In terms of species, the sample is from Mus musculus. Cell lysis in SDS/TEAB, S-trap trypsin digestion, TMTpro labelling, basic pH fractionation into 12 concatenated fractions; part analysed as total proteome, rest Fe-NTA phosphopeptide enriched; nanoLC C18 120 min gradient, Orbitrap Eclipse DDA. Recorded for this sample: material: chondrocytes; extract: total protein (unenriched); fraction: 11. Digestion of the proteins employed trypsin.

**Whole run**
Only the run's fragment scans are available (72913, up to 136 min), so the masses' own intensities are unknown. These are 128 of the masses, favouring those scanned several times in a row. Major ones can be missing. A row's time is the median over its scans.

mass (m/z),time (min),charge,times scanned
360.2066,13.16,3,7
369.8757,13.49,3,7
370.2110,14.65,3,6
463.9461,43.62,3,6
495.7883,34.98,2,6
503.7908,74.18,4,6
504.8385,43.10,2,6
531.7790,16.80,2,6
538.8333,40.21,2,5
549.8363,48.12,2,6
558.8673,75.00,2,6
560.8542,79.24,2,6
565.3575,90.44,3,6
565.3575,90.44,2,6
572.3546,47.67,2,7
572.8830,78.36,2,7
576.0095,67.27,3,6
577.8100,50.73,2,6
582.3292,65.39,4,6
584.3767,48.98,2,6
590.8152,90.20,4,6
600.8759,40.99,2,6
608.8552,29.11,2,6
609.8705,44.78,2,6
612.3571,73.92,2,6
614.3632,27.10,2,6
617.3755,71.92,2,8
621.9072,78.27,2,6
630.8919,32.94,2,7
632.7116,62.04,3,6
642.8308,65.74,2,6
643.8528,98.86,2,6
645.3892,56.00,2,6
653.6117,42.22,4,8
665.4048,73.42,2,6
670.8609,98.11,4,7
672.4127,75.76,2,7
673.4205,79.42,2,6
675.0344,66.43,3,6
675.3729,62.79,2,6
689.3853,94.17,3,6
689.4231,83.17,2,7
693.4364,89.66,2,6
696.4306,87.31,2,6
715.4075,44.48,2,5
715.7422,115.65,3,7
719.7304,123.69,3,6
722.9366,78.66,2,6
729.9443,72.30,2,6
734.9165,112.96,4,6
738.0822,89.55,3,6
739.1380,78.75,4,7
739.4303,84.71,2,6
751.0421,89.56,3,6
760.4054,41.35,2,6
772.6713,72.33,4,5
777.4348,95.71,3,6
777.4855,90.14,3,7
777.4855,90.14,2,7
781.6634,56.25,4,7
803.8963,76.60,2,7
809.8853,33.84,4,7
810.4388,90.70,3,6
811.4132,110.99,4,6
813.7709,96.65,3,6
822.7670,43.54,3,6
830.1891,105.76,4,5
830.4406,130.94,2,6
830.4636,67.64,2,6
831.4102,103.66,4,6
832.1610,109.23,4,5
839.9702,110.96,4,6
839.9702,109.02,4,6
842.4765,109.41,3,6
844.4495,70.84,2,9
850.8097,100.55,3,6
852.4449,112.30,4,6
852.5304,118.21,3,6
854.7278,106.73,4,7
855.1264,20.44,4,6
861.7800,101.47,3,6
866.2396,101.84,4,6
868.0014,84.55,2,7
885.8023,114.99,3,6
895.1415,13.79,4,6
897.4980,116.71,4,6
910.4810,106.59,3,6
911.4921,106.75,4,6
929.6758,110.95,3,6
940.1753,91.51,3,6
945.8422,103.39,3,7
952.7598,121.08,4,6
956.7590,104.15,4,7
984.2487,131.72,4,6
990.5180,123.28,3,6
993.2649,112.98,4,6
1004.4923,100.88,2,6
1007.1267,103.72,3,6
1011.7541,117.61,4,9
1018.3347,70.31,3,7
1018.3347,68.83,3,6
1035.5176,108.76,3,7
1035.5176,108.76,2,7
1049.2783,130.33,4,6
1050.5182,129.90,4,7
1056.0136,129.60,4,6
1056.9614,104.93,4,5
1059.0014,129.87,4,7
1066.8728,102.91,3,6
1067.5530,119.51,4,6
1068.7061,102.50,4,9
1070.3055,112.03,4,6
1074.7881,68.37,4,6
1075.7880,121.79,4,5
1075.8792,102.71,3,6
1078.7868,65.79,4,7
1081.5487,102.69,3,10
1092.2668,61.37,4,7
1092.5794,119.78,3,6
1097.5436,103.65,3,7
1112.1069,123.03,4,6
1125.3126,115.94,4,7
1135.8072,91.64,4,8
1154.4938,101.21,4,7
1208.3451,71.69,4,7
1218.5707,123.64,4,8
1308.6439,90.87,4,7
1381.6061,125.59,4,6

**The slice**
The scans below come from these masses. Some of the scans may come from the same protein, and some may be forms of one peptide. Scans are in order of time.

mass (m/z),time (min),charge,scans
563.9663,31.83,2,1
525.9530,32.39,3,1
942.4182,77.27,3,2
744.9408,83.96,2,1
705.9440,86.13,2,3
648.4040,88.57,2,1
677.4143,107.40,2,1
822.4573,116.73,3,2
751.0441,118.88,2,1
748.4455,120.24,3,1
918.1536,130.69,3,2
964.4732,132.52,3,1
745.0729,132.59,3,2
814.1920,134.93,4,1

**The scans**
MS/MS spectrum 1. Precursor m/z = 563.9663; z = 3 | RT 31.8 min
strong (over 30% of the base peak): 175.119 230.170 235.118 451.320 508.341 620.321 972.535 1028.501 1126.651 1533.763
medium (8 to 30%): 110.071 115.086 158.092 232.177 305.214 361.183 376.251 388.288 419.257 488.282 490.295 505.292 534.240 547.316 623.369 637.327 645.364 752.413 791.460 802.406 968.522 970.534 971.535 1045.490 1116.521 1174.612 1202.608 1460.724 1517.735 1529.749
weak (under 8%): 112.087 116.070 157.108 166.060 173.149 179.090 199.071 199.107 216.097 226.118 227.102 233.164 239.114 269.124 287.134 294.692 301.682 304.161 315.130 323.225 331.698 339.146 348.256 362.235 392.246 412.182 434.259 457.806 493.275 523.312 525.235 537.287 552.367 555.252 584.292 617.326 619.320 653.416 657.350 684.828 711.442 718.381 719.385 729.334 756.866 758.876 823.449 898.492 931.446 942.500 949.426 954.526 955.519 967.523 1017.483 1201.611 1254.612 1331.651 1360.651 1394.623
Hits:
* [+304.2071]-NSRPEANEALER [0.99]
Protein: Chloride intracellular channel protein 4 (Clic4, Q9QYB1)
Assigned peaks: 112.09 immonium R-NH3 | 157.11 y1-H2O | 158.09 y1-NH3 | 175.12 y1 | 287.13 y2-NH3 | 304.16 y2 | 305.21 cleaved tag | 315.13 int EAN | 331.70 b3++ | 412.18 int PEAN | 419.26 b1 | 488.28 y4 | 537.29 b7++ | 584.29 y10-NH3++ | 617.33 y5 | 637.33 b9++ | 645.36 b3-NH3 | 802.41 y7 | 931.45 y8 | 942.50 b6-NH3 | 1028.50 y9 | 1174.61 a8 | 1202.61 b8 | 1254.61 y11-NH3

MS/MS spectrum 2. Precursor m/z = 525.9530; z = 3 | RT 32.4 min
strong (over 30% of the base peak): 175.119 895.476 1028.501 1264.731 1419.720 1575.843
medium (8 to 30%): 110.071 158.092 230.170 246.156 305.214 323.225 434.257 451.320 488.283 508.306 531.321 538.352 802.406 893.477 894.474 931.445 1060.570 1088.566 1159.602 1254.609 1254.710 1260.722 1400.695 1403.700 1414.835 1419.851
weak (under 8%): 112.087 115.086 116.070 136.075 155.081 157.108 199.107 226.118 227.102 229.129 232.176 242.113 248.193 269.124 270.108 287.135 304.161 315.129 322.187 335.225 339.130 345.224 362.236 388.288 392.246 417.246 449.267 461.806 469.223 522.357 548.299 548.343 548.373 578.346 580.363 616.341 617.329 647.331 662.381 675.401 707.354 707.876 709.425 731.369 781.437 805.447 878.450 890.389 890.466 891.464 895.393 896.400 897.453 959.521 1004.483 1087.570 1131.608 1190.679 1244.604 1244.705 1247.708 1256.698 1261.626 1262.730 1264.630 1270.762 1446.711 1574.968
Relative to scan 1, the neutral mass is about 114.04 Da lighter. Recurring here: scan 1's y1, y2, y4, y5, y7, y8 and y9. Moved by the same mass: that scan's b8 to 1088.57 (b7 here).
Hits:
* [+304.2071]-SRPEANEALER [0.99]
Protein: Chloride intracellular channel protein 4 (Clic4, Q9QYB1)
Assigned peaks: 112.09 immonium R-NH3 | 157.11 y1-H2O | 158.09 y1-NH3 | 175.12 y1 | 287.14 y2-NH3 | 304.16 y2 | 305.21 cleaved tag | 315.13 int EAN | 392.25 b1 | 417.25 y3 | 488.28 y4 | 531.32 b2-NH3 | 548.34 b2 | 617.33 y5 | 731.37 y6 | 802.41 y7 | 931.45 y8 | 959.52 b6 | 1028.50 y9 | 1060.57 a7 | 1088.57 b7 | 1131.61 a8 | 1159.60 b8 | 1575.84 precursor

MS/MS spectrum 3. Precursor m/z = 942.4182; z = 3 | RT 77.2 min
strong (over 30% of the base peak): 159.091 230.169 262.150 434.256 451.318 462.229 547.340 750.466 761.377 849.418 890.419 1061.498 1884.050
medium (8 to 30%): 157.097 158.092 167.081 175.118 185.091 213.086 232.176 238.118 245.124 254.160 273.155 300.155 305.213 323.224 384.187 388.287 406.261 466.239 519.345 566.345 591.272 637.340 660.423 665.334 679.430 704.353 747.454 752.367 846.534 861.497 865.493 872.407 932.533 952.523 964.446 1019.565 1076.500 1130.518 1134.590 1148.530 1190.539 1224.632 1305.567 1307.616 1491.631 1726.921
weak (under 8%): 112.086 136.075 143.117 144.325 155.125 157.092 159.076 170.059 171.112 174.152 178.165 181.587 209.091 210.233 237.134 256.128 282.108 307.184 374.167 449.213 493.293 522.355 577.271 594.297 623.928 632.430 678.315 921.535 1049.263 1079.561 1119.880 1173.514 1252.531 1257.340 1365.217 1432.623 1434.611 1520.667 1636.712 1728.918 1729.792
Hits: none found

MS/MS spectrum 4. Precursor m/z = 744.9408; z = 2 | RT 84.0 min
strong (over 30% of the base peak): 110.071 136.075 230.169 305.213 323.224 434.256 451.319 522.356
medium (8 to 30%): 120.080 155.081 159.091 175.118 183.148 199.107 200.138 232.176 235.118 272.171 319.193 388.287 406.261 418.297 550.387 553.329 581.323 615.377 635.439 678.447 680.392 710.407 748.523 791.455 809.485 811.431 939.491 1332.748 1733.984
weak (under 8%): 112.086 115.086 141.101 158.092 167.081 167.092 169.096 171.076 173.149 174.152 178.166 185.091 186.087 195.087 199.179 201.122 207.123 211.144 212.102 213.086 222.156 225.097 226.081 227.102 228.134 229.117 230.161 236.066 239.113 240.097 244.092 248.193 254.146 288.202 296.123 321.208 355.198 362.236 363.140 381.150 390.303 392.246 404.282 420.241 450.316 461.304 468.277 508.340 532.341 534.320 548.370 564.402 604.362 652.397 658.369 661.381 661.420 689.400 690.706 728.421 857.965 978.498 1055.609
Hits:
* [+304.2071]-EFVMQVK[+304.2071] [0.99]
Protein: Double-stranded RNA-binding protein Staufen homolog 1 (Stau1, Q9Z108) (or a close relative)
Assigned peaks: 120.08 immonium F | 305.21 cleaved tag | 406.26 a1 | 434.26 b1 | 451.32 y1 | 550.39 y2 | 553.33 a2 | 581.32 b2 | 652.40 a3 | 661.42 y3-NH3 | 678.45 y3 | 680.39 b3 | 809.49 y4 | 811.43 b4 | 939.49 b5

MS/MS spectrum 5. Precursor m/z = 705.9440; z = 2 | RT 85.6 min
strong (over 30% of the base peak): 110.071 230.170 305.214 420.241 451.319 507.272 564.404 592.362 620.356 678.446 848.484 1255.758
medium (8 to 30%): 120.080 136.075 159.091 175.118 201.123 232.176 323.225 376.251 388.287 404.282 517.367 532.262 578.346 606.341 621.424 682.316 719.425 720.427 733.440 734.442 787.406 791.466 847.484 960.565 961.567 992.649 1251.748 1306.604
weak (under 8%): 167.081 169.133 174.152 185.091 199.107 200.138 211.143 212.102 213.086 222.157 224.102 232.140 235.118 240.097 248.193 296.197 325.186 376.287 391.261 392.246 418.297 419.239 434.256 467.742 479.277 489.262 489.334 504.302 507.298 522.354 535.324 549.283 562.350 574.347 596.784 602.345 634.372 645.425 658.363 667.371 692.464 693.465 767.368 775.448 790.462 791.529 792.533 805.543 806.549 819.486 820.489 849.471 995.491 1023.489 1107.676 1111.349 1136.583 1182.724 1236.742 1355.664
Hits:
* [+304.2071]-DSLINLK[+304.2071] [0.55]
* [+304.2071]-DSVLAGLK[+304.2071] [0.20]
Protein: CDGSH iron-sulfur domain-containing protein 2 (Cisd2, Q9CQB5), if the peptide is right
Assigned peaks (top candidate): 305.21 cleaved tag | 392.25 a1 | 420.24 b1 | 451.32 y1 | 479.28 a2 | 489.26 b2-H2O | 507.27 b2 | 564.40 y2 | 592.36 a3 | 602.35 b3-H2O | 620.36 b3 | 678.45 y3 | 733.44 b4 | 791.53 y4 | 819.49 a5 | 847.48 b5 | 960.57 b6

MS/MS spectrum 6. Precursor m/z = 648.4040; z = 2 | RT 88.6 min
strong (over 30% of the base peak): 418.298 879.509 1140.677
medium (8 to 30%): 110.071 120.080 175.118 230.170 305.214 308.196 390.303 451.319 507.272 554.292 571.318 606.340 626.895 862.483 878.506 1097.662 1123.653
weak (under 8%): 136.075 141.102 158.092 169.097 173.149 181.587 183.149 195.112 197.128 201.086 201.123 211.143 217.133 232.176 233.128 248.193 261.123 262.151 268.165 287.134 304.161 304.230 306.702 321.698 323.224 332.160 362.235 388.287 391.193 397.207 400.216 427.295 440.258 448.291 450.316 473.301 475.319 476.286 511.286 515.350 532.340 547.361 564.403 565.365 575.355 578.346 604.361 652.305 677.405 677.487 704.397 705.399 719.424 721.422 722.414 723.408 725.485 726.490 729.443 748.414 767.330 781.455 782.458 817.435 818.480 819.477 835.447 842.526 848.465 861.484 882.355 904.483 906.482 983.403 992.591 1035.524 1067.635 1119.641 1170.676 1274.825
Hits:
* [+304.2071]-LPPLPAVER [0.95]
Protein: Double-stranded RNA-binding protein Staufen homolog 1 (Stau1, Q9Z108)
Assigned peaks: 158.09 y1-NH3 | 175.12 y1 | 268.17 int PAV | 287.13 y2-NH3 | 304.16 y2 | 305.21 cleaved tag | 308.20 int PPL | 390.30 a1 | 397.21 int PAVE | 418.30 b1 | 476.29 int PPLPA | 515.35 b2 | 554.29 y5-NH3 | 571.32 y5 | 575.36 int PPLPAV | 725.49 b4 | 781.46 y7 | 861.48 y8-NH3 | 878.51 y8
Further peaks fit a co-eluting peptide: [+304.2071]-GIGTDSAEFAELK[+304.2071], 3+, precursor 649.36. Ions: 451.32 y1 | 475.32 b2 | 532.34 b3 | 564.40 y2 | 748.41 b5 | 835.45 b6 | 906.48 b7 | 1035.52 b8

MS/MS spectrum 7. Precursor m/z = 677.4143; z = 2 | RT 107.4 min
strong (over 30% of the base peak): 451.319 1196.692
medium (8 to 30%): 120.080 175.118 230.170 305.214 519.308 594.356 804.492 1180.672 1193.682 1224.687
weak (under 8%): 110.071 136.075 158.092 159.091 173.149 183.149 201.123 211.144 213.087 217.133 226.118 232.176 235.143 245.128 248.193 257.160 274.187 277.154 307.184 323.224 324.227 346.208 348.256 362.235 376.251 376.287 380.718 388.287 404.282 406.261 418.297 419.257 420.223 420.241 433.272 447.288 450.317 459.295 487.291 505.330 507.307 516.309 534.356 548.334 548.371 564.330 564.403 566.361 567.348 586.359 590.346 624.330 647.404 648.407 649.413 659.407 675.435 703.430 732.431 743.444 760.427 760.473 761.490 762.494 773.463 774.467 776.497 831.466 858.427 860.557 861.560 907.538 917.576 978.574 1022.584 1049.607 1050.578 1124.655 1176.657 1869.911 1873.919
Hits:
* [+304.2071]-AAFPLLYVR [0.99]
Protein: eEF1A lysine and N-terminal methyltransferase (Mettl13, Q91YR5)
Assigned peaks: 120.08 immonium F | 136.08 immonium Y | 158.09 y1-NH3 | 175.12 y1 | 257.16 y2-NH3 | 274.19 y2 | 305.21 cleaved tag | 324.23 int PLL | 348.26 a1 | 376.25 b1 | 420.22 y3-NH3 | 447.29 b2 | 487.29 int PLLY | 566.36 a3 | 586.36 int PLLYV | 594.36 b3 | 743.44 y6-NH3 | 760.47 y6 | 776.50 a5 | 804.49 b5 | 907.54 y7 | 917.58 b6 | 978.57 y8
Further peaks fit a co-eluting peptide: [+304.2071]-DLGLAFEIPAHIK[+304.2071], 3+, precursor 678.07. Ions: 451.32 y1 | 564.40 y2 | 590.35 b3 | 703.43 b4 | 774.47 b5 | 1050.58 b7

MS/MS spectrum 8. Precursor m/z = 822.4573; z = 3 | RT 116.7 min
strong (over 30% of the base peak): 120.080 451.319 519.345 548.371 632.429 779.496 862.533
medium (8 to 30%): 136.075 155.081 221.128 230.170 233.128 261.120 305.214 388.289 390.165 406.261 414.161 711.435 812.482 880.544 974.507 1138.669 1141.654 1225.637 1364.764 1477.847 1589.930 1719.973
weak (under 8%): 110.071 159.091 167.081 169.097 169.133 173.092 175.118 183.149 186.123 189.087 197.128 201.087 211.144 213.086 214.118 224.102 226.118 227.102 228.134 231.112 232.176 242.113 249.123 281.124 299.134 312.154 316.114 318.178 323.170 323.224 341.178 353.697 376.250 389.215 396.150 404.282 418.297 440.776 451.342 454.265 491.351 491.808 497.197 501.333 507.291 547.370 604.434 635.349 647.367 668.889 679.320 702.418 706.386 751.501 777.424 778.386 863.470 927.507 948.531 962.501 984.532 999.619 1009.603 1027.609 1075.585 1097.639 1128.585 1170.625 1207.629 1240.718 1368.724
Hits:
* [+304.2071]-TLLFTFNVPGSGN[+0.9840]TYPK[+304.2071] [0.99]
Protein: PAT complex subunit CCDC47 (Ccdc47, Q9D024)
Assigned peaks: 120.08 immonium F | 136.08 immonium Y | 155.08 int PG | 169.13 int VP-CO | 186.12 int NV-CO | 197.13 int VP | 214.12 int NV | 221.13 int FT-CO | 224.10 int PGS-H2O | 231.11 int FT-H2O | 233.13 int YP-CO | 242.11 int PGS | 249.12 int FT | 261.12 int YP | 299.13 int PGSG | 305.21 cleaved tag | 406.26 b1 | 414.16 int PGSGN[+0.9840] | 451.32 y1 | 491.35 a2 | 501.33 b2-H2O | 519.35 b2 | 548.37 y2 | 604.43 a3 | 632.43 b3 | 711.44 y3 | 751.50 a4 | 779.50 b4 | 812.48 y4 | 862.53 b5-H2O | 880.54 b5 | 927.51 y5 | 984.53 y6 | 999.62 a6 | 1009.60 b6-H2O | 1027.61 b6 | 1128.59 y8 | 1141.65 b7 | 1207.63 y9-H2O | 1225.64 y9 | 1240.72 b8

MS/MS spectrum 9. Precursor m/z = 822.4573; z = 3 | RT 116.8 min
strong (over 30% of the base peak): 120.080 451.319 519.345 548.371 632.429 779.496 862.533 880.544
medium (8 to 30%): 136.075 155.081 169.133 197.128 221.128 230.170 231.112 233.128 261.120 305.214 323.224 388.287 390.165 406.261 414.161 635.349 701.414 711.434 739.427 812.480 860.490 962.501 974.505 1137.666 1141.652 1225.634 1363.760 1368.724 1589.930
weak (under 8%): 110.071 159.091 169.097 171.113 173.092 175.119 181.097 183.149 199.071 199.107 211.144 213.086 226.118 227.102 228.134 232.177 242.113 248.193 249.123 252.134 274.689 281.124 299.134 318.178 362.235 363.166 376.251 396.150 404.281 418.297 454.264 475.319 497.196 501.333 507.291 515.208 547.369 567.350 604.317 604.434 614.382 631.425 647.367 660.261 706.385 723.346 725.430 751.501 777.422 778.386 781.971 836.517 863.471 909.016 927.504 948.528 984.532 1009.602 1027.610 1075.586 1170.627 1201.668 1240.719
Same precursor as scan 8 and at about the same time. Recurring here: that scan's b8, y1, y2, y3, y4, y5, y6 and y9.
Hits:
* [+304.2071]-TLLFTFNVPGSGN[+0.9840]TYPK[+304.2071] [0.99]
Protein: PAT complex subunit CCDC47 (Ccdc47, Q9D024)
Assigned peaks: 120.08 immonium F | 136.08 immonium Y | 155.08 int PG | 169.13 int VP-CO | 197.13 int VP | 221.13 int FT-CO | 231.11 int FT-H2O | 242.11 int PGS | 249.12 int FT | 274.69 y2++ | 299.13 int PGSG | 305.21 cleaved tag | 363.17 int TFN | 406.26 b1 | 414.16 int PGSGN[+0.9840] | 451.32 y1 | 501.33 b2-H2O | 515.21 int PGSGN[+0.9840]T | 519.35 b2 | 548.37 y2 | 604.32 y9-H2O++ | 604.43 a3 | 632.43 b3 | 711.43 y3 | 751.50 a4 | 779.50 b4 | 812.48 y4 | 862.53 b5-H2O | 880.54 b5 | 927.50 y5 | 984.53 y6 | 1009.60 b6-H2O | 1027.61 b6 | 1141.65 b7 | 1225.63 y9 | 1240.72 b8

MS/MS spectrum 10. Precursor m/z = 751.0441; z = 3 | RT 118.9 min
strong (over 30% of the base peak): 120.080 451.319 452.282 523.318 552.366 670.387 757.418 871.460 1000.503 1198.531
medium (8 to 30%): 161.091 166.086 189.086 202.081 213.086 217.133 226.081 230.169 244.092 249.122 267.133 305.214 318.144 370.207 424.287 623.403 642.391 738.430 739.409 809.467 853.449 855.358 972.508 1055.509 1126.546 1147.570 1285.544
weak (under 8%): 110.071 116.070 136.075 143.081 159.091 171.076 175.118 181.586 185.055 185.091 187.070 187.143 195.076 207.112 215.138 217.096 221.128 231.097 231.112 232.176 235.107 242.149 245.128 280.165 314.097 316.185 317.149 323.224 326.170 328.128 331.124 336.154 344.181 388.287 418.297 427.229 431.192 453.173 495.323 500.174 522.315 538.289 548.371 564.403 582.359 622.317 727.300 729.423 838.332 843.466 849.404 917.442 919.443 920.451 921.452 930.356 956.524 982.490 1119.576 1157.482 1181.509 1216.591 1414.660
Hits: no reliable match

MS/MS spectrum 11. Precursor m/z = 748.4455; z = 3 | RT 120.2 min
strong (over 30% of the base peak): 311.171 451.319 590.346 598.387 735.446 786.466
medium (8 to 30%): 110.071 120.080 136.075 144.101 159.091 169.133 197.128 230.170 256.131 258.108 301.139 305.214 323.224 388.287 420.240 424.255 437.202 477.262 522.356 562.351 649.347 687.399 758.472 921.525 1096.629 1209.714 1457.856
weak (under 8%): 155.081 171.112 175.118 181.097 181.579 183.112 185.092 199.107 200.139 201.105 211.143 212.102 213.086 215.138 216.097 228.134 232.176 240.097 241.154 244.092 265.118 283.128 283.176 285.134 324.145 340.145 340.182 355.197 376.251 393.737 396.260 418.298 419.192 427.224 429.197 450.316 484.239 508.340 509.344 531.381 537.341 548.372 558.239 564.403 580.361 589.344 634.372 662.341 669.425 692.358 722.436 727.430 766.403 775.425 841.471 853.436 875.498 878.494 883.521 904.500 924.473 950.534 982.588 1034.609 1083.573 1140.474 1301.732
Hits:
* [+304.2071]-DGLPVPVNIIWHFK[+304.2071] [0.99]
Protein: Polypeptide N-acetylgalactosaminyltransferase 4 (Galnt4, O08832)
Assigned peaks: 110.07 immonium H | 120.08 immonium F | 159.09 immonium W | 169.13 int PV-CO | 171.11 int GL | 197.13 int PV | 200.14 int NI-CO | 211.14 int LP | 228.13 int NI | 285.13 int HF | 305.21 cleaved tag | 311.17 int PVN | 324.15 int WH | 420.24 b1 | 424.26 int PVNI | 451.32 y1 | 477.26 b2 | 537.34 int PVNII | 562.35 a3 | 590.35 b3 | 598.39 y2 | 687.40 b4 | 735.45 y3 | 758.47 a5 | 786.47 b5 | 883.52 b6 | 904.50 y4-NH3 | 921.53 y4 | 982.59 b7 | 1034.61 y5 | 1096.63 b8 | 1209.71 b9 | 1457.86 y9

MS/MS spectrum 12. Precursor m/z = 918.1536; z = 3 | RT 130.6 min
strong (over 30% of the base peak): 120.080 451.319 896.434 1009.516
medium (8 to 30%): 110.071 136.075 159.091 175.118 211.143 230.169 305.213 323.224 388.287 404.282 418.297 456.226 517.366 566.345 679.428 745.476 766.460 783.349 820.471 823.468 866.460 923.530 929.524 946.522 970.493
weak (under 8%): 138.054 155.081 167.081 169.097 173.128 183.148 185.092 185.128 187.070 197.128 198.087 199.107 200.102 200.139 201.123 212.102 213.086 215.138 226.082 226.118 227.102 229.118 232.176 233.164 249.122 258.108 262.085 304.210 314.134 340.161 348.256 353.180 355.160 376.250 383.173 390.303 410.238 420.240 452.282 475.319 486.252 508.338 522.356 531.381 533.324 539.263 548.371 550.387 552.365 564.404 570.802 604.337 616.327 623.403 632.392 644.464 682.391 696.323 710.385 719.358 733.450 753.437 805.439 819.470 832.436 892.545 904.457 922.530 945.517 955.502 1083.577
Hits:
* [+304.2071]-DM[+15.9949]ESLLPLM[+15.9949]NMVIYSIDK[+304.2071] [0.50]
* [+304.2071]-DM[+15.9949]ESLLPLMNM[+15.9949]VIYSIDK[+304.2071] [0.45]
Protein: PAT complex subunit CCDC47 (Ccdc47, Q9D024)
Assigned peaks (top candidate): 136.08 immonium Y | 305.21 cleaved tag | 420.24 b1 | 451.32 y1 | 566.35 y2 | 679.43 y3 | 696.32 b3 | 766.46 y4 | 783.35 b4 | 832.44 b5-CH4SO | 896.43 b5 | 929.52 y5 | 945.52 b6-CH4SO | 1009.52 b6

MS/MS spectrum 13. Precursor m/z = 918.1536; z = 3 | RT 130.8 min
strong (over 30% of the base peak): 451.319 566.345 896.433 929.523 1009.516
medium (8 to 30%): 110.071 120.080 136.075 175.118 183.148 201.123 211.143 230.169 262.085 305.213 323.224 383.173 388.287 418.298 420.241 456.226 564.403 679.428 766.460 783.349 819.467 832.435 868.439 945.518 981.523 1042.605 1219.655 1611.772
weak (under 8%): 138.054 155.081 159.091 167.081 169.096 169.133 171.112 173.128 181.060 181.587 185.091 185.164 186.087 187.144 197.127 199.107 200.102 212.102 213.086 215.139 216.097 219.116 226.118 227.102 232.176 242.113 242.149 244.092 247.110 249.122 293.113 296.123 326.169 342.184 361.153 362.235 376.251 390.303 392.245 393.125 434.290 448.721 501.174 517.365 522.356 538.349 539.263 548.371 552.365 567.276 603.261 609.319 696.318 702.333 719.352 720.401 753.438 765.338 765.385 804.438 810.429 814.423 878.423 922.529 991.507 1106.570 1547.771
Hits:
* [+304.2071]-DM[+15.9949]ESLLPLM[+15.9949]NMVIYSIDK[+304.2071] [0.55]
* [+304.2071]-DM[+15.9949]ESLLPLMNM[+15.9949]VIYSIDK[+304.2071] [0.45]
Protein: PAT complex subunit CCDC47 (Ccdc47, Q9D024)
Assigned peaks (top candidate): 136.08 immonium Y | 173.13 int SL-CO | 183.15 int LP-CO | 201.12 int SL | 211.14 int LP | 262.09 int M[+15.9949]N | 305.21 cleaved tag | 392.25 a1 | 393.13 int M[+15.9949]NM | 420.24 b1 | 434.29 y1-NH3 | 451.32 y1 | 566.35 y2 | 567.28 b2 | 603.26 int PLM[+15.9949]NM | 679.43 y3 | 696.32 b3 | 702.33 int PLM[+15.9949]NMV | 719.35 b4-CH4SO | 765.34 b4-H2O | 766.46 y4 | 783.35 b4 | 832.44 b5-CH4SO | 868.44 a5 | 878.42 b5-H2O | 896.43 b5 | 929.52 y5 | 945.52 b6-CH4SO | 981.52 a6 | 991.51 b6-H2O | 1009.52 b6 | 1042.61 y6 | 1106.57 b7 | 1219.66 b8 | 1547.77 b11-CH4SO | 1611.77 b11

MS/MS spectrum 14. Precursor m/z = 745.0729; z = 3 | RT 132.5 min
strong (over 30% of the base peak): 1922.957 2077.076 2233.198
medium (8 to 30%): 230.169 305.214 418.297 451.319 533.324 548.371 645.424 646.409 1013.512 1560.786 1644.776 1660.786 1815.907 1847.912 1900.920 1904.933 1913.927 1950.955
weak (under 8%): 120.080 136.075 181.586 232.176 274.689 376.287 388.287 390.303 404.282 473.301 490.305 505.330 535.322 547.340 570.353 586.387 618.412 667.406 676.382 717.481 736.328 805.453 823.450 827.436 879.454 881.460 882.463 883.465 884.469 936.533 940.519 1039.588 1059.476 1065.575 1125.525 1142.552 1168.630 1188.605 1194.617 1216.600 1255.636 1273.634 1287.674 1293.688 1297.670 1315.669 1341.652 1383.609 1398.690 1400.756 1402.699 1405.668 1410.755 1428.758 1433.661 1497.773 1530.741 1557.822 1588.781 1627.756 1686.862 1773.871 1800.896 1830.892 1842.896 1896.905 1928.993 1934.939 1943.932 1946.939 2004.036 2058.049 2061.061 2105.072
Hits: unknown

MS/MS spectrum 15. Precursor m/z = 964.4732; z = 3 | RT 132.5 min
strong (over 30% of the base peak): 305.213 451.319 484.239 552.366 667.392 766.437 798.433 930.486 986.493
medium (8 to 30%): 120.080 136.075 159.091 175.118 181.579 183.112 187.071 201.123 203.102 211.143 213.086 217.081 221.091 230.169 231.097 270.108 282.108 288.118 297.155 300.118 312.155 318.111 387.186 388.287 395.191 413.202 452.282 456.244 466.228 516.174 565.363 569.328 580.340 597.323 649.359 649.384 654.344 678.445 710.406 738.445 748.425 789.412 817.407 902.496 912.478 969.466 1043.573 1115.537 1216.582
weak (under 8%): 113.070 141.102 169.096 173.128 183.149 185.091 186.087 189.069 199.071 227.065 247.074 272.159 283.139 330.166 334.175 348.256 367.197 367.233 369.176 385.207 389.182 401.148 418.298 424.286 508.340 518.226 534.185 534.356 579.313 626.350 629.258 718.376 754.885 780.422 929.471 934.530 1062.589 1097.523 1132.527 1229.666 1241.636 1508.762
Hits:
* YGLPDSLAILSEMGEVTEGMMDTK[+304.2071] [0.99]
Protein: PAT complex subunit CCDC47 (Ccdc47, Q9D024)
Assigned peaks: 136.08 immonium Y | 173.13 int SL-CO | 183.11 int SL-H2O | 183.15 int LP-CO | 185.09 int PD-CO | 187.07 int GE | 189.07 int MG | 199.07 int SE-H2O | 201.12 int SL | 203.10 int TE-CO | 211.14 int LP | 213.09 int PD | 217.08 int SE | 221.09 b2 | 231.10 int TE | 247.07 int MD | 270.11 int TEG-H2O | 272.16 int SLA | 282.11 int PDS-H2O | 288.12 int TEG | 300.12 int PDS | 305.21 cleaved tag | 312.16 int LSE-H2O | 318.11 int EMG | 330.17 int LSE | 334.18 b3 | 387.19 int DSLA | 413.20 int LPDS | 451.32 y1 | 484.24 int PDSLA | 534.36 y2-H2O | 552.37 y2 | 597.32 int PDSLAI | 649.38 y3-H2O | 667.39 y3 | 780.42 y4-H2O | 789.41 a8 | 798.43 y4 | 817.41 b8 | 902.50 a9 | 912.48 b9-H2O | 929.47 y5 | 930.49 b9 | 969.47 y6-NH3 | 986.49 y6 | 1043.57 b10 | 1097.52 y7-H2O | 1115.54 y7 | 1216.58 y8 | 1241.64 b12-H2O

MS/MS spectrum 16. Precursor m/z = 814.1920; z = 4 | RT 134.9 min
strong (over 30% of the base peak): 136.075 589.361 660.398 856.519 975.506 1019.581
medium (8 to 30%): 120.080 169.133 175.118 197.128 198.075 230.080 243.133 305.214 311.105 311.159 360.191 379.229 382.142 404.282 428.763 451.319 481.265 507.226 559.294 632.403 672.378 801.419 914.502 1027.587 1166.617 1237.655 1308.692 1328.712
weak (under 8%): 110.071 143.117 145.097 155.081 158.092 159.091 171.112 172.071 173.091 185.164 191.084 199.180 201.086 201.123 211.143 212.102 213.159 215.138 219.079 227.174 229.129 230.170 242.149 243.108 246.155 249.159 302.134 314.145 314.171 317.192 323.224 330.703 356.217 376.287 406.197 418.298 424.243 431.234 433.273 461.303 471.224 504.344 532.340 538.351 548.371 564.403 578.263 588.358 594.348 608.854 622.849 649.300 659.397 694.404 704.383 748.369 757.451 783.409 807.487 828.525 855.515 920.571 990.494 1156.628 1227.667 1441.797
Hits:
* [+304.2071]-VGAGAPVYM[+15.9949]AAVLEYLTAEILELAGNAAR [0.99]
Protein: Histone H2A type 2-A (Hist2h2aa1, Q6GSS7) (or a close relative)
Assigned peaks: 136.08 immonium Y | 143.12 int AV-CO | 145.10 int TA-CO | 155.08 int TA-H2O | 158.09 y1-NH3 | 169.13 int PV-CO | 171.11 int AV | 172.07 int GN | 173.09 int TA | 175.12 y1 | 185.16 int VL-CO | 191.08 int M[+15.9949]A-CO | 197.13 int PV | 199.18 int IL-CO | 201.09 int AE | 213.16 int VL | 215.14 int LT | 219.08 int M[+15.9949]A | 227.17 int IL | 229.13 y2-NH3 | 242.15 int AAV | 243.11 int AGN | 243.13 int LE | 246.16 y2 | 302.13 int TAE | 305.21 cleaved tag | 311.11 int YM[+15.9949] | 314.15 int AGNA | 314.17 int AEI | 317.19 y3 | 356.22 int EIL | 360.19 int PVY | 376.29 a1 | 382.14 int YM[+15.9949]A | 404.28 b1 | 406.20 int LEY | 431.23 y4 | 461.30 b2 | 504.34 a3 | 507.23 int PVYM[+15.9949] | 532.34 b3 | 559.29 y6 | 578.26 int PVYM[+15.9949]A | 589.36 b4 | 632.40 a5 | 649.30 int PVYM[+15.9949]AA | 660.40 b5 | 672.38 y7 | 757.45 b6 | 783.41 y8-H2O | 801.42 y8 | 828.53 a7 | 856.52 b7 | 914.50 y9 | 1019.58 b8 | 1027.59 y10 | 1156.63 y11 | 1166.62 b9 | 1227.67 y12 | 1237.66 b10 | 1308.69 b11 | 1328.71 y13 | 1441.80 y14

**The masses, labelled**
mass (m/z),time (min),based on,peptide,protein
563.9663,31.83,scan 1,[+304.2071]-NSRPEANEALER,Clic4
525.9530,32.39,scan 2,[+304.2071]-SRPEANEALER,Clic4
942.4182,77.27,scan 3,no label,-
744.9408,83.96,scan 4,[+304.2071]-EFVMQVK[+304.2071],Stau1 (or a close relative)
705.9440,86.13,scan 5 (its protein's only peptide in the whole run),[+304.2071]-DSLINLK[+304.2071] (uncertain),"Cisd2, if the peptide is right (rests on one peptide)"
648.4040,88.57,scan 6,[+304.2071]-LPPLPAVER,Stau1
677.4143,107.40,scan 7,[+304.2071]-AAFPLLYVR,Mettl13
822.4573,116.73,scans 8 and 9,[+304.2071]-TLLFTFNVPGSGN[+0.9840]TYPK[+304.2071],Ccdc47
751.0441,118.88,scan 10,no label,-
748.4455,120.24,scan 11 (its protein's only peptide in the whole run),[+304.2071]-DGLPVPVNIIWHFK[+304.2071],Galnt4 (rests on one peptide)
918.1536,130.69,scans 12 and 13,[+304.2071]-DM[+15.9949]ESLLPLM[+15.9949]NMVIYSIDK[+304.2071] (site uncertain),Ccdc47
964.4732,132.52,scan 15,YGLPDSLAILSEMGEVTEGMMDTK[+304.2071],Ccdc47
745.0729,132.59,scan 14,no label,-
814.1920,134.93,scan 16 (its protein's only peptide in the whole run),[+304.2071]-VGAGAPVYM[+15.9949]AAVLEYLTAEILELAGNAAR,Hist2h2aa1 (or a close relative) (rests on one peptide)

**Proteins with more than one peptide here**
- Scans 1 and 2: 2 peptides of Chloride intracellular channel protein 4 (Clic4, Q9QYB1). These scans cover residues 131-142 of its 253 residues.
- Scans 4 and 6: 2 peptides of Double-stranded RNA-binding protein Staufen homolog 1 (Stau1, Q9Z108). These scans cover residues 164-172 and 228-234 of its 487 residues. 1 of the peptides could also come from a close relative.
- Scans 8, 9, 12, 13 and 15: 3 peptides of PAT complex subunit CCDC47 (Ccdc47, Q9D024). These scans cover residues 293-316 and 358-392 of its 483 residues.